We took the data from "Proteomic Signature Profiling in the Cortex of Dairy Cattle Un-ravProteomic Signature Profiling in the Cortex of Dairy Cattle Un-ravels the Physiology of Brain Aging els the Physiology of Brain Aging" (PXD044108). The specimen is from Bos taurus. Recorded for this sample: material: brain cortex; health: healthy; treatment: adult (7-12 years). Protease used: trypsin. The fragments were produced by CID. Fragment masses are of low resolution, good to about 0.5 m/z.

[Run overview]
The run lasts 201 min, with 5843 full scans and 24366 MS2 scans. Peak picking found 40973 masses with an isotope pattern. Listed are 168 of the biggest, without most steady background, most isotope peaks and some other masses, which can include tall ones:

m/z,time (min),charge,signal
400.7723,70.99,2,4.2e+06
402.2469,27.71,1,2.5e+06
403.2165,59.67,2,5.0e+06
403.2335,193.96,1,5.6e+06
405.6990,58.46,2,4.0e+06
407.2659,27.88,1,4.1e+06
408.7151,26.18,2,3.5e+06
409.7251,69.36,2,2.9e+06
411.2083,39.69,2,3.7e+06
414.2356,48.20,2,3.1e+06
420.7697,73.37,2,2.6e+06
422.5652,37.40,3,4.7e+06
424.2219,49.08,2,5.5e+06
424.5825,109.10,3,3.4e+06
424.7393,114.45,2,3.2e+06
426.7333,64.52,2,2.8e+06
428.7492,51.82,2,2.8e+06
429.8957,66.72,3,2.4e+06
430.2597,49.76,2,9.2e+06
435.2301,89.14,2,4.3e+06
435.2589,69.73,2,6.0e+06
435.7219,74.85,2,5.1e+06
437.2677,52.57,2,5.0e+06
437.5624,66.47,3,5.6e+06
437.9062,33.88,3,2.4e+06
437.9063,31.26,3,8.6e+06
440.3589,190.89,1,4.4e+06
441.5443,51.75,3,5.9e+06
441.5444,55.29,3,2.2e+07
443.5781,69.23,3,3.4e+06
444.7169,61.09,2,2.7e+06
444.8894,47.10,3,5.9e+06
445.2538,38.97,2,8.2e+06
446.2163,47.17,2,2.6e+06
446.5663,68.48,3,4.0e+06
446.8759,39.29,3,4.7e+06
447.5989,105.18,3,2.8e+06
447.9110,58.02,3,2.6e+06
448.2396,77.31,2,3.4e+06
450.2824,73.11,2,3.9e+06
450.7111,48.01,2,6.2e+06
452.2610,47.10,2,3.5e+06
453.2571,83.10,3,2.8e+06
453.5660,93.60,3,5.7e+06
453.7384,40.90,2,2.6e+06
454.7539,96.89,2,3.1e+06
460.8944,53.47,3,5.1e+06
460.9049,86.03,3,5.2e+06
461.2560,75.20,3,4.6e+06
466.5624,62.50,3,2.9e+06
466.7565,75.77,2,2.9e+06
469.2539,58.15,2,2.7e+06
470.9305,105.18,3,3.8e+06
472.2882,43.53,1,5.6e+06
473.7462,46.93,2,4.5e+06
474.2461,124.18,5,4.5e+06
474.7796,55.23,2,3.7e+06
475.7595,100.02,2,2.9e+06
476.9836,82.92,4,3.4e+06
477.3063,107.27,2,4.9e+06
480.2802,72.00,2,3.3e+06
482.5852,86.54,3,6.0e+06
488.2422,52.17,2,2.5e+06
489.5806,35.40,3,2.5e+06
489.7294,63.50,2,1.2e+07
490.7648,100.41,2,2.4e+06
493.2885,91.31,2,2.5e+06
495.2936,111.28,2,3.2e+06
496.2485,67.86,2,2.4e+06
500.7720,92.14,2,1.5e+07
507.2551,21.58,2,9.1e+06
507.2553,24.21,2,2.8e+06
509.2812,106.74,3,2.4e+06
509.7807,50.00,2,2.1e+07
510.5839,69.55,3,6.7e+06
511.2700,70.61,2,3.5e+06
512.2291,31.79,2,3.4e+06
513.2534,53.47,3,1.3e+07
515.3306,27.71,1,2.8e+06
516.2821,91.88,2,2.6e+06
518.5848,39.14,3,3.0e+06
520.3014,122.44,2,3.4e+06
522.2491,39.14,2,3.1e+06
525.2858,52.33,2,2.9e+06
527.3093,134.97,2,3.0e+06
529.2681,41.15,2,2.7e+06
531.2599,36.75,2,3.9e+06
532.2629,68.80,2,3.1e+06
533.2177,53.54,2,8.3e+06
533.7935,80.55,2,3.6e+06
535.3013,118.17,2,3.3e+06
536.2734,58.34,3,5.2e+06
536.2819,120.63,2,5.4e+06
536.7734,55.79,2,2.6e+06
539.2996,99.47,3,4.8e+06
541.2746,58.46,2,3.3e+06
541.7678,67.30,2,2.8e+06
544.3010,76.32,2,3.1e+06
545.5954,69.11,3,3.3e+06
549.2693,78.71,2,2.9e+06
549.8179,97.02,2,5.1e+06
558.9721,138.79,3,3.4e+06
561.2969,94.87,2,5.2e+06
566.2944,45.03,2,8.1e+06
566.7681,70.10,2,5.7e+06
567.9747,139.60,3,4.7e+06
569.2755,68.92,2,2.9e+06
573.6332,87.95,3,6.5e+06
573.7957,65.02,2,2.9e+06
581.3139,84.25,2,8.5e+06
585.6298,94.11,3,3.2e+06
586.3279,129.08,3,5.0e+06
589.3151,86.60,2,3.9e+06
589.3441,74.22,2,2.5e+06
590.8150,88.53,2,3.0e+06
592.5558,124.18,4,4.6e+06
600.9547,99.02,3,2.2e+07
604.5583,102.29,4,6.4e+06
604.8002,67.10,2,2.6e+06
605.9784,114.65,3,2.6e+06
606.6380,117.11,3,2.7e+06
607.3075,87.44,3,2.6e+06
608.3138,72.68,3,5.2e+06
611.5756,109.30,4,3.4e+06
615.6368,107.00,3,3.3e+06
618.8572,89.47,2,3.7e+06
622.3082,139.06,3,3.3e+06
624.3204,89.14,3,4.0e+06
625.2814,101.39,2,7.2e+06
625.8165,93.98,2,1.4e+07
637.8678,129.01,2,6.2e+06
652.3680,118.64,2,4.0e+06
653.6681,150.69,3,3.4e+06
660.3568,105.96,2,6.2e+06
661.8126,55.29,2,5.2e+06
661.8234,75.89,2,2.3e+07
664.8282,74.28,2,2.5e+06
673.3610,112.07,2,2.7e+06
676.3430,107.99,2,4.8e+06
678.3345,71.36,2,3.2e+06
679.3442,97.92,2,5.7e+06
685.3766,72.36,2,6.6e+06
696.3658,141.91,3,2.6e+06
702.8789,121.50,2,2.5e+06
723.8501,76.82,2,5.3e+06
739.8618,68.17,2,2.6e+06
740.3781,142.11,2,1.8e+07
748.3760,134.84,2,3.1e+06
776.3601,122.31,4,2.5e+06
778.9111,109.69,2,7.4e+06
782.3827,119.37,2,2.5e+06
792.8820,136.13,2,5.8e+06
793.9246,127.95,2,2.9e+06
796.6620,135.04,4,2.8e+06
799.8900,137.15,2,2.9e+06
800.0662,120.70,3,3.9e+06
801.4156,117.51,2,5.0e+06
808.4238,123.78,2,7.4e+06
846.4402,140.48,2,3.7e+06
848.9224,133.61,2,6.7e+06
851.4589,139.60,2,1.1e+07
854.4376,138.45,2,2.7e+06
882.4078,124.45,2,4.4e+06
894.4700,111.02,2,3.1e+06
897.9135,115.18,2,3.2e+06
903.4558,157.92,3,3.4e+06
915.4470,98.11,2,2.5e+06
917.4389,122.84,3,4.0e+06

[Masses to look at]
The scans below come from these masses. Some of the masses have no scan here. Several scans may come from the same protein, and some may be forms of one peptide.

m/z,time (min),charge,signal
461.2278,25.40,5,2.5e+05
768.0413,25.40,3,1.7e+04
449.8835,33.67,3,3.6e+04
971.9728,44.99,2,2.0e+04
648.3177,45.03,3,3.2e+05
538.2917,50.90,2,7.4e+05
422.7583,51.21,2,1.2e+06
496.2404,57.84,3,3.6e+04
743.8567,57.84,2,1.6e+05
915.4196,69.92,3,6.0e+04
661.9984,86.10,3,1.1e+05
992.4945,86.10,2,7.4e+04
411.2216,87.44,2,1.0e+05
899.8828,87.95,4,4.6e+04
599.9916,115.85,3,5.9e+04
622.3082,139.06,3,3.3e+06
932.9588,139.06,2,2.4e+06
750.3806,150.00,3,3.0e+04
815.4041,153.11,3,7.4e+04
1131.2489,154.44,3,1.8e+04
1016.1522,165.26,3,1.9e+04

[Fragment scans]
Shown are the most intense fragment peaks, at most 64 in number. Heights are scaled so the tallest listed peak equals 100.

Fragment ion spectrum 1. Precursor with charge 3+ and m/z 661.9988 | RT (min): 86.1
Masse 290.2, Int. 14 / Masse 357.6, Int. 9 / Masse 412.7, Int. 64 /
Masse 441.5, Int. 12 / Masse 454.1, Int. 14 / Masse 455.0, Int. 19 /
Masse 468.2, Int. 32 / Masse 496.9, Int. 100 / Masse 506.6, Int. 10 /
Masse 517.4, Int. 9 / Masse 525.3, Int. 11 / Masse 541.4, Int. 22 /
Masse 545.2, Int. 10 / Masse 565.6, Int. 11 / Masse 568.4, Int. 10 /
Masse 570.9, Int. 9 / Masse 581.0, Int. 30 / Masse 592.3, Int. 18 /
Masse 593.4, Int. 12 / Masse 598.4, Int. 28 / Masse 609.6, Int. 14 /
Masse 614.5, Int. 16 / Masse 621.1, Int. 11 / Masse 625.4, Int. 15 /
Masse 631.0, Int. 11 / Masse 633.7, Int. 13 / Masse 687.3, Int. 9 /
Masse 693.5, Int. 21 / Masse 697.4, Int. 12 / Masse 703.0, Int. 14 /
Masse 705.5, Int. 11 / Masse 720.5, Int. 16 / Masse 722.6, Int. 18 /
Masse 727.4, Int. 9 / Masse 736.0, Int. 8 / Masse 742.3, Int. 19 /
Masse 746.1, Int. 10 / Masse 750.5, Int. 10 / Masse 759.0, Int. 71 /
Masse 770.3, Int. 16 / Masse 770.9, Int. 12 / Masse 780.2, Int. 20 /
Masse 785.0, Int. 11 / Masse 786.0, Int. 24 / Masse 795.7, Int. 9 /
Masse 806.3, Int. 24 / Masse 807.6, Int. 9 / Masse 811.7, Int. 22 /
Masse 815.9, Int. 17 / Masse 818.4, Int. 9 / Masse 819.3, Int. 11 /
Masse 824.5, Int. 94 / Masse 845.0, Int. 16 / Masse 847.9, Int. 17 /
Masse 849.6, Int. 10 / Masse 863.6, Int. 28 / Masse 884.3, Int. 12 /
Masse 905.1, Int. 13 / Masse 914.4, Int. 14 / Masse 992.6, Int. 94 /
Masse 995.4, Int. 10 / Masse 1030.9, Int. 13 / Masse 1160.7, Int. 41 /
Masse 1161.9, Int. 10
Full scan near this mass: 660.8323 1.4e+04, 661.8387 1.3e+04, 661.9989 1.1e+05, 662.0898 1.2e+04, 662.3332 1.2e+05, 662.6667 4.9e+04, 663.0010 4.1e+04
Peptide call: AGPELPSGDPAPAPEGPTAPR
P(correct): 90%
From: Reticulon (RTN1, E1BP30)
Fragment assignments: 412.7 is y8++ or b9++, 468.2 is b5, 496.9 is y10++ or b11++, 541.4 is y5, 565.6 is b6, 581.0 is y12++ or b13++, 598.4 is y6, 722.6 is b16++, 727.4 is y7, 759.0 is y16++, 770.9 is b17++, 824.5 is y8, 992.6 is y10 or b11, 1160.7 is y12 or b13

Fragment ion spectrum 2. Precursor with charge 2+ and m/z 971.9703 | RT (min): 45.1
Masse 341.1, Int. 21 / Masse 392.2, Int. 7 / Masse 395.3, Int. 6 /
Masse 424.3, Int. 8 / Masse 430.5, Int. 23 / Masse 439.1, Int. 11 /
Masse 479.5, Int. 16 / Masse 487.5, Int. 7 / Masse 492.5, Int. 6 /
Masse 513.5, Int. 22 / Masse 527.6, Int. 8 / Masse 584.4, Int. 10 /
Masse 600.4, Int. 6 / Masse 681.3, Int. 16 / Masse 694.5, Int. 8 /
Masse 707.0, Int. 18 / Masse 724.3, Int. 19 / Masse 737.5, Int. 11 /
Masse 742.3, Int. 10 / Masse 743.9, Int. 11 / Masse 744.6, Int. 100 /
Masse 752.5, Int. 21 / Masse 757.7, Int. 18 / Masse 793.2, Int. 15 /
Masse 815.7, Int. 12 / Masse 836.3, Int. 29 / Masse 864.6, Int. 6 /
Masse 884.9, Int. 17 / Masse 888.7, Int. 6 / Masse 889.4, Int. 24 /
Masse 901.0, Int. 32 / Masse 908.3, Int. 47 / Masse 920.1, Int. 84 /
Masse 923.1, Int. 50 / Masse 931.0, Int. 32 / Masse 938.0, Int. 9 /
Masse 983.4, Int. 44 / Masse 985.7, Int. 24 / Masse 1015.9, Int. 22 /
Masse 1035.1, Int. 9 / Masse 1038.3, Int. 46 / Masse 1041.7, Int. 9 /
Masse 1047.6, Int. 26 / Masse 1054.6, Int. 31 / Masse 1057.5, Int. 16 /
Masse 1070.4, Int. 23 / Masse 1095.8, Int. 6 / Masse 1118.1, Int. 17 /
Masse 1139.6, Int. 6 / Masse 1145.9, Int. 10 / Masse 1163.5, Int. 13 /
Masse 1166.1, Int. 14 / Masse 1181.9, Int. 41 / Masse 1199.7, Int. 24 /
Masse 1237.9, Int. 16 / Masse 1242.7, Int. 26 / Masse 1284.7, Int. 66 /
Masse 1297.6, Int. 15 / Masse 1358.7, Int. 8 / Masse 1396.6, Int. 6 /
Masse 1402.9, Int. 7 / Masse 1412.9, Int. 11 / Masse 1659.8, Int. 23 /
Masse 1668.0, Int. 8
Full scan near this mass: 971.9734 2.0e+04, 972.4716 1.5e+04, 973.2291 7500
Peptide call: EGGDATKTEAPAAPAAQETK
P(correct): 90%
From: Brain acid soluble protein 1 (BASP1, P80724)
Fragment assignments: 341.1 is b4-H2O, 430.5 is b5, 492.5 is y10++, 600.4 is b13++, 707.0 is y14++, 742.3 is b8-H2O, 744.6 is y7, 757.7 is y15++, 793.2 is y16++, 815.7 is y8, 889.4 is b9, 983.4 is y10, 1054.6 is y11, 1057.5 is b11, 1199.7 is b13, 1284.7 is y13, 1412.9 is y14, 1668.0 is a18

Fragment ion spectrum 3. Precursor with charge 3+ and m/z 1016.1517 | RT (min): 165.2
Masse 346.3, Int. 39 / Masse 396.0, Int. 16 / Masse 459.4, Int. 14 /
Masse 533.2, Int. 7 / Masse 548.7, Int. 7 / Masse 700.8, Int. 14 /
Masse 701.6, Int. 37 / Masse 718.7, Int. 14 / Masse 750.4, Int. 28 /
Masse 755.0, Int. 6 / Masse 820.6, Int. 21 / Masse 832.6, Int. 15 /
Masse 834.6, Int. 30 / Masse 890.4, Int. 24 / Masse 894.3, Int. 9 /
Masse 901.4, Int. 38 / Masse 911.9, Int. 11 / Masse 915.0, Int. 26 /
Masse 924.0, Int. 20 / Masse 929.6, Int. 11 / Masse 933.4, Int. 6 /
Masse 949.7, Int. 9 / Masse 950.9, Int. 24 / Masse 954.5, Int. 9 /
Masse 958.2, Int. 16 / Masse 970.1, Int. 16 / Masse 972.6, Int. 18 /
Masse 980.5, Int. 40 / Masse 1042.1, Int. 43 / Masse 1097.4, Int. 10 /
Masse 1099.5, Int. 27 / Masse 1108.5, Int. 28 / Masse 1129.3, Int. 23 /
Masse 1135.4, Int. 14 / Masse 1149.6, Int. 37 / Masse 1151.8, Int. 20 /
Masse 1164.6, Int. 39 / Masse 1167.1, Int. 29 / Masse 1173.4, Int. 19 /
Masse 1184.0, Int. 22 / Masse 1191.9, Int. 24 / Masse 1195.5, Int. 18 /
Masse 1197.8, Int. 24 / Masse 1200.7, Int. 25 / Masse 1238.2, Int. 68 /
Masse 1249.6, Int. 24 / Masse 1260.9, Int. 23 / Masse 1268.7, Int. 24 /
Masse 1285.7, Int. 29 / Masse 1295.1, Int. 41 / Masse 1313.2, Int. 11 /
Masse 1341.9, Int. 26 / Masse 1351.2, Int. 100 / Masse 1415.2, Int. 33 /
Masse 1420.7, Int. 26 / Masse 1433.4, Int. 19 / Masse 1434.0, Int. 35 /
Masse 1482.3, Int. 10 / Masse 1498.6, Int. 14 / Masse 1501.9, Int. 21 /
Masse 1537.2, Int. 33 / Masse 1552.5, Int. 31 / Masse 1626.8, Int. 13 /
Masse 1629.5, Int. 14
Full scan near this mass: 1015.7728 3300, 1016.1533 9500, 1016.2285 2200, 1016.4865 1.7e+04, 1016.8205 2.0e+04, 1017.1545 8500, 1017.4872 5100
Peptide call: C[Carbamidomethyl]DQDAQNPLSAGLQGAC[Carbamidomethyl]LMDTVELLQAK
P(correct): 90%
From: Dynactin subunit 2 (DCTN2, Q3ZCF0)
Fragment assignments: 346.3 is y3, 459.4 is y4, 701.6 is y6, 894.3 is b17++, 901.4 is y8, 915.0 is y17-H2O++, 924.0 is y17++, 1108.5 is y21++, 1129.3 is b10, 1164.6 is b22-H2O++, 1200.7 is b11, 1238.2 is b23++, 1260.9 is y11, 1285.7 is b24-H2O++, 1313.2 is y25-H2O++, 1351.2 is b25++, 1415.2 is b26++, 1420.7 is y12, 1498.6 is b14, 1626.8 is b16

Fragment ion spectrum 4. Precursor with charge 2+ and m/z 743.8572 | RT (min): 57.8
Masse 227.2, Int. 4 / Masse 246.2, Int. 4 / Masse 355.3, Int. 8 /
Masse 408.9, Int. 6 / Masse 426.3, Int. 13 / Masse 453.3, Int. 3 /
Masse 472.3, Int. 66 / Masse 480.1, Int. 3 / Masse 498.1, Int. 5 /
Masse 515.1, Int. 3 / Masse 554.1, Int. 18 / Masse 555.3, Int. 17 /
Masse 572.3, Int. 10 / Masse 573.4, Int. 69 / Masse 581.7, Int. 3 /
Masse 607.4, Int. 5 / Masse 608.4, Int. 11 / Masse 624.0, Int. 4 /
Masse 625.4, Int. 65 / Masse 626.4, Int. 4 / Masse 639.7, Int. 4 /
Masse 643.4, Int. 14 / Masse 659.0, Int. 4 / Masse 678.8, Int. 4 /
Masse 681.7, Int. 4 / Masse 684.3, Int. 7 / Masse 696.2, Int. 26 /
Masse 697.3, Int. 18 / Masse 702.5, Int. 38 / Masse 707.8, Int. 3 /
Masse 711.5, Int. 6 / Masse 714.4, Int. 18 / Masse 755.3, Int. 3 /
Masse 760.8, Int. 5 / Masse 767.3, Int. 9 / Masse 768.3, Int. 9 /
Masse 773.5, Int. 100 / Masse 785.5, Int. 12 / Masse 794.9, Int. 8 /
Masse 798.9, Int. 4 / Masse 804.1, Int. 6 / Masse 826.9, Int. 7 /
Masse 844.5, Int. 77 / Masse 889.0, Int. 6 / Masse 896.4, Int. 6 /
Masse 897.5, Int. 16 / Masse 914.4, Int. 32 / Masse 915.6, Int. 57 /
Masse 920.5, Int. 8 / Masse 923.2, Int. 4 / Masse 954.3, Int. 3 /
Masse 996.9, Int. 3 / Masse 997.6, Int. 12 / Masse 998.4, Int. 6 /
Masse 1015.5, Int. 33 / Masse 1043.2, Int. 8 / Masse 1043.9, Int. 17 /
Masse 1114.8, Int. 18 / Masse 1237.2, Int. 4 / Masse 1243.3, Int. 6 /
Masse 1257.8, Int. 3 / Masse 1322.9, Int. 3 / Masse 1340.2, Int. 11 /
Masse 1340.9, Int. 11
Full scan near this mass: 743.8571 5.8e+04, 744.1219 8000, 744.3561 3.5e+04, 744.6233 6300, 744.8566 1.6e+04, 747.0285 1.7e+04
Peptide call: ENEAQAAAETPEVK
P(correct): 99%
From: Brain acid soluble protein 1 (BASP1, P80724)
Fragment assignments: 227.2 is b2-NH3, 246.2 is y2, 355.3 is b3-H2O, 426.3 is b4-H2O, 472.3 is y4, 554.1 is b5-H2O, 572.3 is b5, 573.4 is y5, 625.4 is b6-H2O, 643.4 is b6, 684.3 is y6-H2O, 696.2 is b7-H2O, 702.5 is y6, 714.4 is b7, 767.3 is b8-H2O, 773.5 is y7, 785.5 is b8, 844.5 is y8, 896.4 is b9-H2O, 897.5 is b9-NH3 or y9-H2O, 914.4 is b9, 915.6 is y9, 997.6 is b10-H2O, 1015.5 is b10, 1043.9 is y10, 1114.8 is y11, 1340.9 is b13 or y13-NH3

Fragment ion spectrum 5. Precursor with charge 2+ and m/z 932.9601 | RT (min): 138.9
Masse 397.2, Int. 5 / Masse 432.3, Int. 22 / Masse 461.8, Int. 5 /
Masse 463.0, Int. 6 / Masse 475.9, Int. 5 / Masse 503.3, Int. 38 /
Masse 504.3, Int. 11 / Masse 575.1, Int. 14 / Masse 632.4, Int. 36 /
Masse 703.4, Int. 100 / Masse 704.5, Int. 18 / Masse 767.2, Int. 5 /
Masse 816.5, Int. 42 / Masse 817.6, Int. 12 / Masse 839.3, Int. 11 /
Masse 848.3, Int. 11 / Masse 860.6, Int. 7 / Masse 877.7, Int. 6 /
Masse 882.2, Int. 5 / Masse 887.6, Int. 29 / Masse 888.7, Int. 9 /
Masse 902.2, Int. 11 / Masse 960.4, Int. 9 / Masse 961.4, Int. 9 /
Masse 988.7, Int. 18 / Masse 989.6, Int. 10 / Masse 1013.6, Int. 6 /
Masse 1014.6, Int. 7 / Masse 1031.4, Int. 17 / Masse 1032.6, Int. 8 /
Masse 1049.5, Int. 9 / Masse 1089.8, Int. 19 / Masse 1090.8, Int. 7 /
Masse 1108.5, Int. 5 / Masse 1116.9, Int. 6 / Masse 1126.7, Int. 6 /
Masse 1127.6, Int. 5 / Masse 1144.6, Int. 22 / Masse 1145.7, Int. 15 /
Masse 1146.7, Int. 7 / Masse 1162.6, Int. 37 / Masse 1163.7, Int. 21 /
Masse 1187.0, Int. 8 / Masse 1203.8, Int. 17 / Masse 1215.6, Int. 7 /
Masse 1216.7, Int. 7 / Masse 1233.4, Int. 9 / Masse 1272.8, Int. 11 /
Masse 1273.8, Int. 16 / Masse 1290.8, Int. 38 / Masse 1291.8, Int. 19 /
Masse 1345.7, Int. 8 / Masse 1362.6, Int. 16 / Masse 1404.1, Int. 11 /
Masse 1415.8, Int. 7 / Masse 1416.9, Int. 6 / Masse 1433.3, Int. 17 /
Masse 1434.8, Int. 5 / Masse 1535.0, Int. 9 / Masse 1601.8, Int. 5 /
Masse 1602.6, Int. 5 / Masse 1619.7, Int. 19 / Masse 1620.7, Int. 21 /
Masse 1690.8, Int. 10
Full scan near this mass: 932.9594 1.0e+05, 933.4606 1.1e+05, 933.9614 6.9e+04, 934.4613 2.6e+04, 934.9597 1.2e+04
Peptide call: AVC[Carbamidomethyl]MLSNTTAIAEAWAR
P(correct): 99%
From: Tubulin alpha-1B chain (P81947) (or a close relative)
Fragment assignments: 432.3 is y3, 503.3 is y4, 504.3 is y4 isotope, 632.4 is y5, 703.4 is y6, 704.5 is y6 isotope, 816.5 is y7, 817.6 is y7 isotope, 848.3 is y15++, 887.6 is y8, 888.7 is y8 isotope, 960.4 is b9-H2O, 961.4 is b9-NH3, 988.7 is y9, 989.6 is y9 isotope, 1049.5 is b10, 1089.8 is y10, 1090.8 is y10 isotope, 1144.6 is b11-H2O, 1145.7 is b11-H2O isotope, 1162.6 is b11, 1163.7 is b11 isotope, 1203.8 is y11, 1215.6 is b12-H2O, 1216.7 is b12-NH3, 1272.8 is y12-H2O, 1273.8 is y12-NH3, 1290.8 is y12, 1291.8 is y12 isotope, 1345.7 is b13-NH3, 1362.6 is b13, 1415.8 is b14-H2O, 1416.9 is b14-H2O isotope, 1535.0 is y14, 1601.8 is b15-H2O, 1602.6 is b15-H2O isotope, 1690.8 is b16

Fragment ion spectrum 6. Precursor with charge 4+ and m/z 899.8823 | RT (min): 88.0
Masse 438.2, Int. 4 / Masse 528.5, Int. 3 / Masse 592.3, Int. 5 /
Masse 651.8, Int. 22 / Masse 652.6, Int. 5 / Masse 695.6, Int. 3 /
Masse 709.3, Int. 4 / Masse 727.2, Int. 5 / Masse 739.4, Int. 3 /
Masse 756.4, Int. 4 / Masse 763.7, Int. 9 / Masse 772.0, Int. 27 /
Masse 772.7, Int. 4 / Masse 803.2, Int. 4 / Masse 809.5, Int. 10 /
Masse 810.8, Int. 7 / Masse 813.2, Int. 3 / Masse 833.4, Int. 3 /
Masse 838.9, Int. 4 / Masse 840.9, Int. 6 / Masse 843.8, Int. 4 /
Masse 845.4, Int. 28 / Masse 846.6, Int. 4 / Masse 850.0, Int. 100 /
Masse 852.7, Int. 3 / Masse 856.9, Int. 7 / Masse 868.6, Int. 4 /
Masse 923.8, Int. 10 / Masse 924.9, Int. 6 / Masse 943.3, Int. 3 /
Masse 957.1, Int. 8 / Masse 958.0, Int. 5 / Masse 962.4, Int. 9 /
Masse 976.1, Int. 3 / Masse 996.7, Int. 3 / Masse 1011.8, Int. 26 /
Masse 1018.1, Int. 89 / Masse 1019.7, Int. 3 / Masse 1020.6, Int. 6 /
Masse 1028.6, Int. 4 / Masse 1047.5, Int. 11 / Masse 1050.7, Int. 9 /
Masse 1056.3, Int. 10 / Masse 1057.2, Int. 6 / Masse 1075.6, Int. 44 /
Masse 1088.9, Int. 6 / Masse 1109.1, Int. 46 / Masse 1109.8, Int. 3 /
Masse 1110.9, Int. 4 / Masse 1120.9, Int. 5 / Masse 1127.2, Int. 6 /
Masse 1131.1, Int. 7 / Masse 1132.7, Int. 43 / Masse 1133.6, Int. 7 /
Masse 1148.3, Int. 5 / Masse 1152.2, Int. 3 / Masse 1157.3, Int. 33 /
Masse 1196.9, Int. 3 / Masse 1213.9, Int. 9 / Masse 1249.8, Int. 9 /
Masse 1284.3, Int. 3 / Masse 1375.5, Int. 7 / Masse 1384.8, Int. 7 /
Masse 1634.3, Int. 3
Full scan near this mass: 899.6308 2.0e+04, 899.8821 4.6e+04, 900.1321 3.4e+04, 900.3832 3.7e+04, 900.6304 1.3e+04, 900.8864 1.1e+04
Peptide call: TVATGDPADEAAALPGHPQDTYDPEADHEC[Carbamidomethyl]C[Carbamidomethyl]ER picked at isotope +1
P(correct): 60%
Other possibilities: TVATGDPADEAAALPGHPQ[Deamidated]DTYDPEADHEC[Carbamidomethyl]C[Carbamidomethyl]ER [25%]
From: Potassium voltage-gated channel subfamily A member 2 (KCNA2, F1MKB0)
Fragment assignments, taking the likeliest candidate: 651.8 is y10++, 709.3 is y11++, 772.0 is y19+++, 809.5 is y20+++, 923.8 is y24+++, 1011.8 is y16++, 1018.1 is y27+++, 1028.6 is b11, 1056.3 is y28+++, 1075.6 is y29+++, 1132.7 is y31+++, 1157.3 is y19++, 1213.9 is y20++, 1384.8 is y24++

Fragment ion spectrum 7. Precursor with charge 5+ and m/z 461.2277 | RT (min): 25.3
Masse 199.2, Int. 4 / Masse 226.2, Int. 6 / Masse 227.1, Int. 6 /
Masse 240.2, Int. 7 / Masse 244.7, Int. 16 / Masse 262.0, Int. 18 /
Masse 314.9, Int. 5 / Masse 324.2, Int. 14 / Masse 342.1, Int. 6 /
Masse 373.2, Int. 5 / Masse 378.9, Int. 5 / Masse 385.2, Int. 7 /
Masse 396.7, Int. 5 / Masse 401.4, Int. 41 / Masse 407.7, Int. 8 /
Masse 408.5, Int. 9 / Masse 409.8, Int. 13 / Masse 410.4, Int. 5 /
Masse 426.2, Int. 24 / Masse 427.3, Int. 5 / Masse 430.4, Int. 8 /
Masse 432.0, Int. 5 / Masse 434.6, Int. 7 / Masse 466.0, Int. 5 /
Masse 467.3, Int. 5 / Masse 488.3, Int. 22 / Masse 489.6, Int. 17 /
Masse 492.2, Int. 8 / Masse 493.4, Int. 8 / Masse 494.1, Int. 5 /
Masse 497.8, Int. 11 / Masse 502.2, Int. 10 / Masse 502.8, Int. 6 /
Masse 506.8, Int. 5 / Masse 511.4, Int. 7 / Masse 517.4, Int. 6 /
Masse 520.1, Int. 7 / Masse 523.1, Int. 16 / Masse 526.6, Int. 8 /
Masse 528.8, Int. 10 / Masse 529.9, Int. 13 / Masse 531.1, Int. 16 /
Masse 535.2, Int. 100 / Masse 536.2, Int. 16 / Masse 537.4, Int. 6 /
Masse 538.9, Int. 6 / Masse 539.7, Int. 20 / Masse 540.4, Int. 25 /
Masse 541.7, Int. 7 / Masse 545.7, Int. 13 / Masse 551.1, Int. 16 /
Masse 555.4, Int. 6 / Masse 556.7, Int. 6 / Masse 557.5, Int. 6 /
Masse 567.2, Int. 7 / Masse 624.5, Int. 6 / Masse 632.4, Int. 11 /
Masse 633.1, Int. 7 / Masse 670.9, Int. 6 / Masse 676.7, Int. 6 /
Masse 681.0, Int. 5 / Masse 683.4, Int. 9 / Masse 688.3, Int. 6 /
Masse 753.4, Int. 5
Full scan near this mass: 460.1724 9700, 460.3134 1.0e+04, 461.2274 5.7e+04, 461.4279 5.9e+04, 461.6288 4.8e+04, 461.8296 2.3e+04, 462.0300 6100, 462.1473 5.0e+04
Peptide call: EGKEEKPEKDAQDTTKPEDK
P(correct): 99%
From: Brain acid soluble protein 1 (BASP1, P80724)
Fragment assignments: 244.7 is y4++, 262.0 is y2, 373.2 is y3-H2O, 409.8 is y7++, 426.2 is b4-H2O, 427.3 is b4-H2O isotope, 488.3 is y4, 683.4 is b6-H2O

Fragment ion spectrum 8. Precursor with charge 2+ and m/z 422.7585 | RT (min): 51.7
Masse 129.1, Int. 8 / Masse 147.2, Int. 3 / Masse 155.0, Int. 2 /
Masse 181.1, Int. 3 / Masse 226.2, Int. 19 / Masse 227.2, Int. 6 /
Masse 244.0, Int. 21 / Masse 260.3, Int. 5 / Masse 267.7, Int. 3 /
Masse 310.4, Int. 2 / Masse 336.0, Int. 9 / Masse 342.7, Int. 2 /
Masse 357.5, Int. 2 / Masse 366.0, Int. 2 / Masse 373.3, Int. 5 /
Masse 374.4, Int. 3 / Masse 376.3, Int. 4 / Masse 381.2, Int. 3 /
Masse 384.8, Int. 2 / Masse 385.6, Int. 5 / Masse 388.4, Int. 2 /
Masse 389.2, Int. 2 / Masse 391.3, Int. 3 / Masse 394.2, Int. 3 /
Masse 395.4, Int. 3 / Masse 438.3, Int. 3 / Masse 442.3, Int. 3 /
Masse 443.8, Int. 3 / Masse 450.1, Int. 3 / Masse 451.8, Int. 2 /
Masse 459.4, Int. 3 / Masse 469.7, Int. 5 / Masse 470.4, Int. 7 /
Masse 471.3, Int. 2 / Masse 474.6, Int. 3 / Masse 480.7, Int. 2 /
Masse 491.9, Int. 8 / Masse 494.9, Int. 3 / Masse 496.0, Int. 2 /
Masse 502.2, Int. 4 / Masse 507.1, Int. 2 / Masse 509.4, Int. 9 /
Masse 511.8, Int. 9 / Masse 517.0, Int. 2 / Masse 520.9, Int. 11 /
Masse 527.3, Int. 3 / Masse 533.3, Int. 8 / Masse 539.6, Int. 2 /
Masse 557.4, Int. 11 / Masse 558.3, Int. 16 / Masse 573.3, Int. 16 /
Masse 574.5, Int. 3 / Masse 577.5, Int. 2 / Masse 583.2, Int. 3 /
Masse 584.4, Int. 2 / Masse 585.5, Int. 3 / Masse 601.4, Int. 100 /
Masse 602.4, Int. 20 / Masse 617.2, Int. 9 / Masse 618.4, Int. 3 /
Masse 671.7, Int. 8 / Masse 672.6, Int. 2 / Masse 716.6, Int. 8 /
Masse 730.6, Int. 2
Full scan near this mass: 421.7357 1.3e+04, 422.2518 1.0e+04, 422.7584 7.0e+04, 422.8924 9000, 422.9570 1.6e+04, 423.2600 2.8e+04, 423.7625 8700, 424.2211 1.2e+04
Peptide call: KMGGKVPK
P(correct): 98%
From: Histone H1.8 (H1-8, Q3HNG7)
Fragment assignments: 147.2 is y1, 226.2 is y2-H2O, 260.3 is b2, 502.2 is b5, 585.5 is y6, 601.4 is b6, 602.4 is b6 isotope, 716.6 is y7

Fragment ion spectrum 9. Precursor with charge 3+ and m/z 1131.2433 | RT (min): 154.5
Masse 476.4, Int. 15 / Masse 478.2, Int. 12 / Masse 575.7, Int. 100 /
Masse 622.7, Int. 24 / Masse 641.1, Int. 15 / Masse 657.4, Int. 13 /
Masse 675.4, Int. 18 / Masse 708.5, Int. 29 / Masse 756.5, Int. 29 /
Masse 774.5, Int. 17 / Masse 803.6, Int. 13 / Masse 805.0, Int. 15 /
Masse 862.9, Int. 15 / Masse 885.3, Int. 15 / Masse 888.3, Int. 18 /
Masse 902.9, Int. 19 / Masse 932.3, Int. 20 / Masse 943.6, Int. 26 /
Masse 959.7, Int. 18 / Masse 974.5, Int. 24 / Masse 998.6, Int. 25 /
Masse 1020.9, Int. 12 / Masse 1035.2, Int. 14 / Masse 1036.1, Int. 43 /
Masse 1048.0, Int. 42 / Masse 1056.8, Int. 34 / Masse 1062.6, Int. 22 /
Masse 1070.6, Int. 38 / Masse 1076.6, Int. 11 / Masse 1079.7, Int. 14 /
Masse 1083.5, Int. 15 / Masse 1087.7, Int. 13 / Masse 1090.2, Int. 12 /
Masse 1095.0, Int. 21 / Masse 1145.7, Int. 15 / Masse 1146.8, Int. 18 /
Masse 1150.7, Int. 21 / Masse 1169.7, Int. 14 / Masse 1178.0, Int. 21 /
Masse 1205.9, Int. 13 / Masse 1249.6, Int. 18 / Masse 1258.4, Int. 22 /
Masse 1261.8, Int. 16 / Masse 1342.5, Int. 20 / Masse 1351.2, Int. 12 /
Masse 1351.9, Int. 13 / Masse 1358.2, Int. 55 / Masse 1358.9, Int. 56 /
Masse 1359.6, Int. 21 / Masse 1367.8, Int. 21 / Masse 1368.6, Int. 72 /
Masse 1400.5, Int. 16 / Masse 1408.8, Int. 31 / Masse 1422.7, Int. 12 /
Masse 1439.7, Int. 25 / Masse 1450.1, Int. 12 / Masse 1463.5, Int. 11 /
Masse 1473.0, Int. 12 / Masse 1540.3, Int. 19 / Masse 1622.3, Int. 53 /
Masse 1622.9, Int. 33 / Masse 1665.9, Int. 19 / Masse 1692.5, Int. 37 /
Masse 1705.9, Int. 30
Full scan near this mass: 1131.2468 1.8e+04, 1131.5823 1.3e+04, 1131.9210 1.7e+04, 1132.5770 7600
Peptide call: SIQ[Deamidated]FVDWC[Carbamidomethyl]PTGFKVGINYQPPTVVPGGDLAK
P(correct): 45%
Other possibilities: SIQFVDWC[Carbamidomethyl]PTGFKVGINYQPPTVVPGGDLAK picked at isotope +1 [40%]
From: Tubulin alpha-1B chain (P81947) (or a close relative), if the peptide is right
Fragment assignments, taking the likeliest candidate: 575.7 is y12++, 657.4 is y7, 756.5 is y8, 1150.7 is y12, 1258.4 is y24++, 1351.2 is y25++, 1368.6 is b24++, 1408.8 is y26++, 1439.7 is b12

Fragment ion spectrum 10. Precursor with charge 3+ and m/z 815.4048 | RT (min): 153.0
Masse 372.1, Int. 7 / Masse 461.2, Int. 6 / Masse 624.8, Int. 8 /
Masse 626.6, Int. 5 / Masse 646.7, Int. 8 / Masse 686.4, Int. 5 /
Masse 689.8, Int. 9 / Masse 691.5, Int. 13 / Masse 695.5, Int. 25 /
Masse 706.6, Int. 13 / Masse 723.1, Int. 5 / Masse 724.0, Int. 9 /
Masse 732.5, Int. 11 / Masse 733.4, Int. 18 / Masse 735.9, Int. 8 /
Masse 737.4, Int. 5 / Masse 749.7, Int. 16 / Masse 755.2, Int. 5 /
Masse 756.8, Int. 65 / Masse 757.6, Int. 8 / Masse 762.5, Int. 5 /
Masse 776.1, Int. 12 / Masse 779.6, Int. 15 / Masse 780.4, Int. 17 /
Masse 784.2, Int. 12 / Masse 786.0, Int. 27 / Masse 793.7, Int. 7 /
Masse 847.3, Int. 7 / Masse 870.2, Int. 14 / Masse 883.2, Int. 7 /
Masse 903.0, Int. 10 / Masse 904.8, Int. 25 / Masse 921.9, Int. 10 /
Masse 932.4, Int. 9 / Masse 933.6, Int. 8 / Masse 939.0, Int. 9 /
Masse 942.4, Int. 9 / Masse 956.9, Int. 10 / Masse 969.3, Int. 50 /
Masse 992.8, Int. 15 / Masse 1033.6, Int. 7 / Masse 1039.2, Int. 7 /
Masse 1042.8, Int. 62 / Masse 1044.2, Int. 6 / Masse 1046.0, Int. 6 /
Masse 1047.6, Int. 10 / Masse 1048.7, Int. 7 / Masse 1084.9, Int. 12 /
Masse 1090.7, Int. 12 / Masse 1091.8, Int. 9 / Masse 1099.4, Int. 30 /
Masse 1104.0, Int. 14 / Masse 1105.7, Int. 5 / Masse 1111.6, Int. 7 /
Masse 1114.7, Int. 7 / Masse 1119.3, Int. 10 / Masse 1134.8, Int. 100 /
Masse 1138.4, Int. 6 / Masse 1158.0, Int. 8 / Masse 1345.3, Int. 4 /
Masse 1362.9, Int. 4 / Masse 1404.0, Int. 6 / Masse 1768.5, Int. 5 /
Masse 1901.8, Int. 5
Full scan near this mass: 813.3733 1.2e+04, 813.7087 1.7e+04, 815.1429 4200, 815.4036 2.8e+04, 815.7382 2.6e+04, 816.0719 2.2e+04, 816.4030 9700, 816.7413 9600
Peptide call: MDLTAKELAEEKETAFEFLASA
P(correct): 90%
From: Malate dehydrogenase, cytoplasmic (MDH1, Q3T145)
Fragment assignments: 461.2 is b4, 646.7 is b17+++, 695.5 is b18+++, 733.4 is y20+++ or b19+++, 735.9 is b13-H2O++, 756.8 is b20+++, 784.2 is y7, 786.0 is b21+++, 904.8 is b16++, 956.9 is y17++, 969.3 is b17++, 992.8 is y18++, 1033.6 is b18-H2O++, 1042.8 is b18++ or y19++, 1099.4 is b19++ or y20++, 1134.8 is b20++

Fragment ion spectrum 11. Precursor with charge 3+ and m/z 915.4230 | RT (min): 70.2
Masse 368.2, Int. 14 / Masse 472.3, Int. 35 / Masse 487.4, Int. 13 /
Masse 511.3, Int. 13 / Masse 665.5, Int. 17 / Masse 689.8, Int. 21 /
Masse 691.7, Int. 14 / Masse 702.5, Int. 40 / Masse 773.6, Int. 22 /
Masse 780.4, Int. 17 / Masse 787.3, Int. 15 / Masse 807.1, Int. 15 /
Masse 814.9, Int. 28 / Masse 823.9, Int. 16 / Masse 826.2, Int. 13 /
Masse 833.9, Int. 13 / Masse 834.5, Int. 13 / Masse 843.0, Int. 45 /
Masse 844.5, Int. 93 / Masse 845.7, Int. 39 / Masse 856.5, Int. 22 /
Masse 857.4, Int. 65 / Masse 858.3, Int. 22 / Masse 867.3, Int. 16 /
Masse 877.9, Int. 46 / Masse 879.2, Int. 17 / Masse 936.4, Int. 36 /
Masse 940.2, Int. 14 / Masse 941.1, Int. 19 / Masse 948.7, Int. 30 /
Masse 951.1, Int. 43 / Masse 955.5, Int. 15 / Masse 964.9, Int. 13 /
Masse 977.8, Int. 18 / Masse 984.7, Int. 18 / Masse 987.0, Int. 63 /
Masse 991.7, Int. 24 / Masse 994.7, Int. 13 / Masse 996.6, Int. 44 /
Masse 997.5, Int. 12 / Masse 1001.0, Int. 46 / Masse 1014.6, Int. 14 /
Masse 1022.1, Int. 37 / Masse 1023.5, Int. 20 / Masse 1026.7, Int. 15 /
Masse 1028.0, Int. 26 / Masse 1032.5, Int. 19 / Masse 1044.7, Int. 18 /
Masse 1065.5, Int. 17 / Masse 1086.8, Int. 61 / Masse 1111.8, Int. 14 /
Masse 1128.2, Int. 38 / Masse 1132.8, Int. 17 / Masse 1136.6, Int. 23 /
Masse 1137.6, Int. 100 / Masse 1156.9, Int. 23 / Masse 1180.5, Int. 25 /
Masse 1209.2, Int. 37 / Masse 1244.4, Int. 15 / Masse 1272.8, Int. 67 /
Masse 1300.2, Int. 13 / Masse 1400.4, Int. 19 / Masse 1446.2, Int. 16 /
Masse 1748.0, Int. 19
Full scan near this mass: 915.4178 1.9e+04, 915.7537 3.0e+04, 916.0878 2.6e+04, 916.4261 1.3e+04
Relative to scan 4, the neutral mass is about 1257.55 Da heavier. Shared peaks include that scan's y4, y6, y7 and y8.
Peptide call: AEGAGTEEEGTPKENEAQ[Deamidated]AAAETPEVK
P(correct): 80%
Other possibilities: AEGAGTEEEGTPKEN[Deamidated]EAQAAAETPEVK [15%]
From: Brain acid soluble protein 1 (BASP1, P80724)
Fragment assignments, taking the likeliest candidate: 368.2 is b5-H2O, 472.3 is y4, 487.4 is b6, 702.5 is y6, 773.6 is y7, 787.3 is y22+++, 844.5 is y8, 857.4 is y16++, 936.4 is y18++, 951.1 is b19++, 991.7 is y19-H2O++, 1022.1 is b21++, 1032.5 is b11, 1044.7 is y10, 1065.5 is y20++, 1086.8 is b22++, 1128.2 is b23-H2O++, 1180.5 is y22++, 1244.4 is y24++, 1272.8 is y25++

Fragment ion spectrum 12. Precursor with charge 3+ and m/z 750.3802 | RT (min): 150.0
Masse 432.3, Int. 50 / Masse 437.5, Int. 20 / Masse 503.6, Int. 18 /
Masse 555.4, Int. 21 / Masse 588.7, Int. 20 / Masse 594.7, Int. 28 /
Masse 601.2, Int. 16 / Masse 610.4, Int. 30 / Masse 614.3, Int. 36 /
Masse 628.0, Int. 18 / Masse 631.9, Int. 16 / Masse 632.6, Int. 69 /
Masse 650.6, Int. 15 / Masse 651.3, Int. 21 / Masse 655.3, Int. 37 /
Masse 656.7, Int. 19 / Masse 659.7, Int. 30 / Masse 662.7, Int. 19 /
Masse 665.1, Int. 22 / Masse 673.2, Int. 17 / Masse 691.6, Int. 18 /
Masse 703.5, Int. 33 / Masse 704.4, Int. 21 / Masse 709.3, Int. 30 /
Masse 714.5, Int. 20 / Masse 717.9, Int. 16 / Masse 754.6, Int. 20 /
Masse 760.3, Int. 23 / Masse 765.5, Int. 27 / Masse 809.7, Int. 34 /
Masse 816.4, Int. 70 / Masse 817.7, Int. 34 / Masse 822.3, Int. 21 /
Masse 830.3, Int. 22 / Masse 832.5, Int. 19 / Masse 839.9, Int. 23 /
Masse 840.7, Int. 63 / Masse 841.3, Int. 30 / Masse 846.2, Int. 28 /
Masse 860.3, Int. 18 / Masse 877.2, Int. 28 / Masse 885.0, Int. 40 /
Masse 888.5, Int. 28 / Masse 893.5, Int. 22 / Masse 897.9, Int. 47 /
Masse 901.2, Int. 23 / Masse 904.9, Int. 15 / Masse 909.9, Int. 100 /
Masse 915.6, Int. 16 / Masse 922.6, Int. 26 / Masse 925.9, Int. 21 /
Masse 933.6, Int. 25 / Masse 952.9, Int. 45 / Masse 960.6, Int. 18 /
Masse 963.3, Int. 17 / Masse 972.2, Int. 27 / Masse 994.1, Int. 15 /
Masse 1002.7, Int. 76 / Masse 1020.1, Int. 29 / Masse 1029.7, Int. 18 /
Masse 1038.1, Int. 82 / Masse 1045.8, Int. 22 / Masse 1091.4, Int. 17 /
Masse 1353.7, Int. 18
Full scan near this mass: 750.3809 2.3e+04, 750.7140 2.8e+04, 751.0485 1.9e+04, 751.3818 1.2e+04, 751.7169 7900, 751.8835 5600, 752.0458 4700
Compared with scan 5, the neutral mass is about 384.21 Da heavier. Shared peaks include scan 5's y3, y4, y5, y6 and y7.
Peptide call: VERAVC[Carbamidomethyl]MLSNTTAIAEAWAR
P(correct): 90%
From: Tubulin alpha-1B chain (P81947) (or a close relative)
Fragment assignments: 432.3 is y3, 503.6 is y4, 555.4 is b5, 632.6 is y5, 703.5 is y6, 809.7 is b15++, 816.4 is y7, 909.9 is b17++, 1002.7 is b18++, 1038.1 is b19++

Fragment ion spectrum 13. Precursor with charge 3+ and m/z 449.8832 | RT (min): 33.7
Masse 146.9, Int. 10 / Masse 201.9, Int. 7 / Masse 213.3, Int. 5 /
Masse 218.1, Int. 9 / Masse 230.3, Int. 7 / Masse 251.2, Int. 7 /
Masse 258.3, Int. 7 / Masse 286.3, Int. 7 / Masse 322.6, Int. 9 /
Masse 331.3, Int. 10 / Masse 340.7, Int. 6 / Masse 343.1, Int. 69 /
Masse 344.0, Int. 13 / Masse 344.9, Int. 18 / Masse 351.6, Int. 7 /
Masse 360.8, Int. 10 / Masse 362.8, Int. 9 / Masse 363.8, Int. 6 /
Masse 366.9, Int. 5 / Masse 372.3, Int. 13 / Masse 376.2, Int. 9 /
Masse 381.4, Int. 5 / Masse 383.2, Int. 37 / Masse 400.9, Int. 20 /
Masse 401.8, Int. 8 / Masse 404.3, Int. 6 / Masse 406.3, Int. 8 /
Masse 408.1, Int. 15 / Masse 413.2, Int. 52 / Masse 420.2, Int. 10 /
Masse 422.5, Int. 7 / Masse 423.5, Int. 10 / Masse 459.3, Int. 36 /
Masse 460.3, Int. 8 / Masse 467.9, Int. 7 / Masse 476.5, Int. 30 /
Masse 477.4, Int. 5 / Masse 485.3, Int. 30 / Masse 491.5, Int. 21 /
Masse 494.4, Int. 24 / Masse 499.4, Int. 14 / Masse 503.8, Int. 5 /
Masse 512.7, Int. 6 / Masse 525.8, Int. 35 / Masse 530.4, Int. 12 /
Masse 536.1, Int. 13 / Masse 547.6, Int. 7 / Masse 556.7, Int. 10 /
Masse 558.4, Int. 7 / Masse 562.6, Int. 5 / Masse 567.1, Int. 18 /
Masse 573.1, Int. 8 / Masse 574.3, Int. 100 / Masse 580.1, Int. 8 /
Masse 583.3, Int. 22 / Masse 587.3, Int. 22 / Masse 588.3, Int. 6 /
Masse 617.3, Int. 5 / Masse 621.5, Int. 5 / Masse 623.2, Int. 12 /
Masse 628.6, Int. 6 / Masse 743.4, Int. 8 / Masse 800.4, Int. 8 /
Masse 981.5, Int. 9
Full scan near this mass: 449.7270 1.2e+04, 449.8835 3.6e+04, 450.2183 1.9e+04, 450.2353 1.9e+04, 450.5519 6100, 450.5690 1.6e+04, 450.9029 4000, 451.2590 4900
Peptide call: EAC[Carbamidomethyl]REDGAQIAK
P(correct): 99%
From: Hyaluronan and proteoglycan link protein 3 (HAPLN3, A5PK97)
Fragment assignments: 146.9 is y1, 218.1 is y2, 230.3 is y4++, 331.3 is y3, 351.6 is y7++, 372.3 is b6-H2O++, 381.4 is b6++, 383.2 is y10+++, 459.3 is y4, 460.3 is y4 isotope, 485.3 is y9-H2O++, 494.4 is y9++, 499.4 is b4-H2O, 530.4 is y5, 556.7 is b10-H2O++, 574.3 is y10++, 587.3 is y6, 588.3 is y6 isotope, 800.4 is b7-H2O

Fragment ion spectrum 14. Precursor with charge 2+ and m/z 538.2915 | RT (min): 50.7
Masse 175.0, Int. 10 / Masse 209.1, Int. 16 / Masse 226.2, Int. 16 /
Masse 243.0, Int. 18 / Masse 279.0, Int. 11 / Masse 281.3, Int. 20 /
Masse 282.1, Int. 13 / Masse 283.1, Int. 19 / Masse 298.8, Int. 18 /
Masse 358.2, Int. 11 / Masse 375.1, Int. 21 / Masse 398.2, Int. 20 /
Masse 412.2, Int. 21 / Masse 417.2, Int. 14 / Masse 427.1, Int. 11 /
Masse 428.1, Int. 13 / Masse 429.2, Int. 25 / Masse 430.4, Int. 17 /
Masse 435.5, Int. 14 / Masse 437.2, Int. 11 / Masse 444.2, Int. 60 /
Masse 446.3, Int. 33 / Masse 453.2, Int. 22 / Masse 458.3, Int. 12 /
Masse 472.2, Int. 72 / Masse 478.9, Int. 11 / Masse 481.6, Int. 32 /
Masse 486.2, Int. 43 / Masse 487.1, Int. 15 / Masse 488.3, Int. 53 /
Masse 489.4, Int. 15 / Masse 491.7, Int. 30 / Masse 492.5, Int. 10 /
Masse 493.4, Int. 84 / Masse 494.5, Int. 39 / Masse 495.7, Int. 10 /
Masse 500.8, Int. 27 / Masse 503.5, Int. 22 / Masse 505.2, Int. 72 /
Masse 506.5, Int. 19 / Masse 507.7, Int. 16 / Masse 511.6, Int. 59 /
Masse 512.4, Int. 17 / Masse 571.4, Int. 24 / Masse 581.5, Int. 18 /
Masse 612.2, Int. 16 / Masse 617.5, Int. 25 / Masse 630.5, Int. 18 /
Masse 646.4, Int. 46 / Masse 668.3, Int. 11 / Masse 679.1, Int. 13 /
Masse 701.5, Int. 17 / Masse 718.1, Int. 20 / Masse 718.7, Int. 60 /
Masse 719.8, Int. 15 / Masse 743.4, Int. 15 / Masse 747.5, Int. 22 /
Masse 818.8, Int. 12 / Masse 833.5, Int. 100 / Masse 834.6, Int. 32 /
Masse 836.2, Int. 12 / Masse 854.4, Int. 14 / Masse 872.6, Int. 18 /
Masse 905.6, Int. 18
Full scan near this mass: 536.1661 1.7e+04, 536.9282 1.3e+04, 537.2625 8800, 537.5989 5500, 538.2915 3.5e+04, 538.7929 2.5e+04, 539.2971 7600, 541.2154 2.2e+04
Peptide call: NKDTEISIR
P(correct): 99%
From: Reticulon (RTN1, E1BP30)
Fragment assignments: 175.0 is y1, 226.2 is b2-NH3, 358.2 is b3, 375.1 is y3, 481.6 is y8++, 488.3 is y4, 489.4 is y4 isotope, 571.4 is b5-NH3, 617.5 is y5, 701.5 is b6 or y6-NH3, 718.7 is y6, 719.8 is y6 isotope, 833.5 is y7, 834.6 is y7 isotope

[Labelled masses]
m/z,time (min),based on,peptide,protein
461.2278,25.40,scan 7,EGKEEKPEKDAQDTTKPEDK,BASP1
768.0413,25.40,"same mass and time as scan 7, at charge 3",EGKEEKPEKDAQDTTKPEDK,BASP1
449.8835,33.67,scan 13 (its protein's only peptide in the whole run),EAC[Carbamidomethyl]REDGAQIAK,HAPLN3 (rests on one peptide)
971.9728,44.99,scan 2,EGGDATKTEAPAAPAAQETK,BASP1
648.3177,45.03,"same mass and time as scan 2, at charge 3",EGGDATKTEAPAAPAAQETK,BASP1
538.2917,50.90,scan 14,NKDTEISIR,RTN1
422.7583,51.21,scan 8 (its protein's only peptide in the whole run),KMGGKVPK,H1-8 (rests on one peptide)
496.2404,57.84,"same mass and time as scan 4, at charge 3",ENEAQAAAETPEVK,BASP1
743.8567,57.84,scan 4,ENEAQAAAETPEVK,BASP1
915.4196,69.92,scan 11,AEGAGTEEEGTPKENEAQ[Deamidated]AAAETPEVK (site uncertain),BASP1
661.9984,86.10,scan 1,AGPELPSGDPAPAPEGPTAPR,RTN1
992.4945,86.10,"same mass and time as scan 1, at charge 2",AGPELPSGDPAPAPEGPTAPR,RTN1
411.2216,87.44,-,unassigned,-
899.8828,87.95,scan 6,TVATGDPADEAAALPGHPQDTYDPEADHEC[Carbamidomethyl]C[Carbamidomethyl]ER picked at isotope +1 (uncertain),KCNA2
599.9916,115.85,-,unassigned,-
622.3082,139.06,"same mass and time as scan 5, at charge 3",AVC[Carbamidomethyl]MLSNTTAIAEAWAR,Tubulin alpha-1B chain (P81947) (or a close relative)
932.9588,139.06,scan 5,AVC[Carbamidomethyl]MLSNTTAIAEAWAR,Tubulin alpha-1B chain (P81947) (or a close relative)
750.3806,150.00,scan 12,VERAVC[Carbamidomethyl]MLSNTTAIAEAWAR,Tubulin alpha-1B chain (P81947) (or a close relative)
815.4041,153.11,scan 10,MDLTAKELAEEKETAFEFLASA,MDH1
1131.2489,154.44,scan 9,SIQ[Deamidated]FVDWC[Carbamidomethyl]PTGFKVGINYQPPTVVPGGDLAK (only a guess),"Tubulin alpha-1B chain (P81947) (or a close relative), if the peptide is right"
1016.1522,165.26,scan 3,C[Carbamidomethyl]DQDAQNPLSAGLQGAC[Carbamidomethyl]LMDTVELLQAK,DCTN2

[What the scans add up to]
- Scans 1 and 14: 2 peptides of Reticulon (RTN1, E1BP30). These scans cover residues 224-232 and 532-552 of its 776 residues.
- Scans 2, 4, 7 and 11: 4 peptides of Brain acid soluble protein 1 (BASP1, P80724). These scans cover residues 26-72 and 144-163 of its 227 residues.
- Scans 5 and 12: 2 peptides of Tubulin alpha-1B chain (P81947). These scans cover residues 371-390 of its 451 residues. Each could also come from a close relative. Scan 9 may belong here too.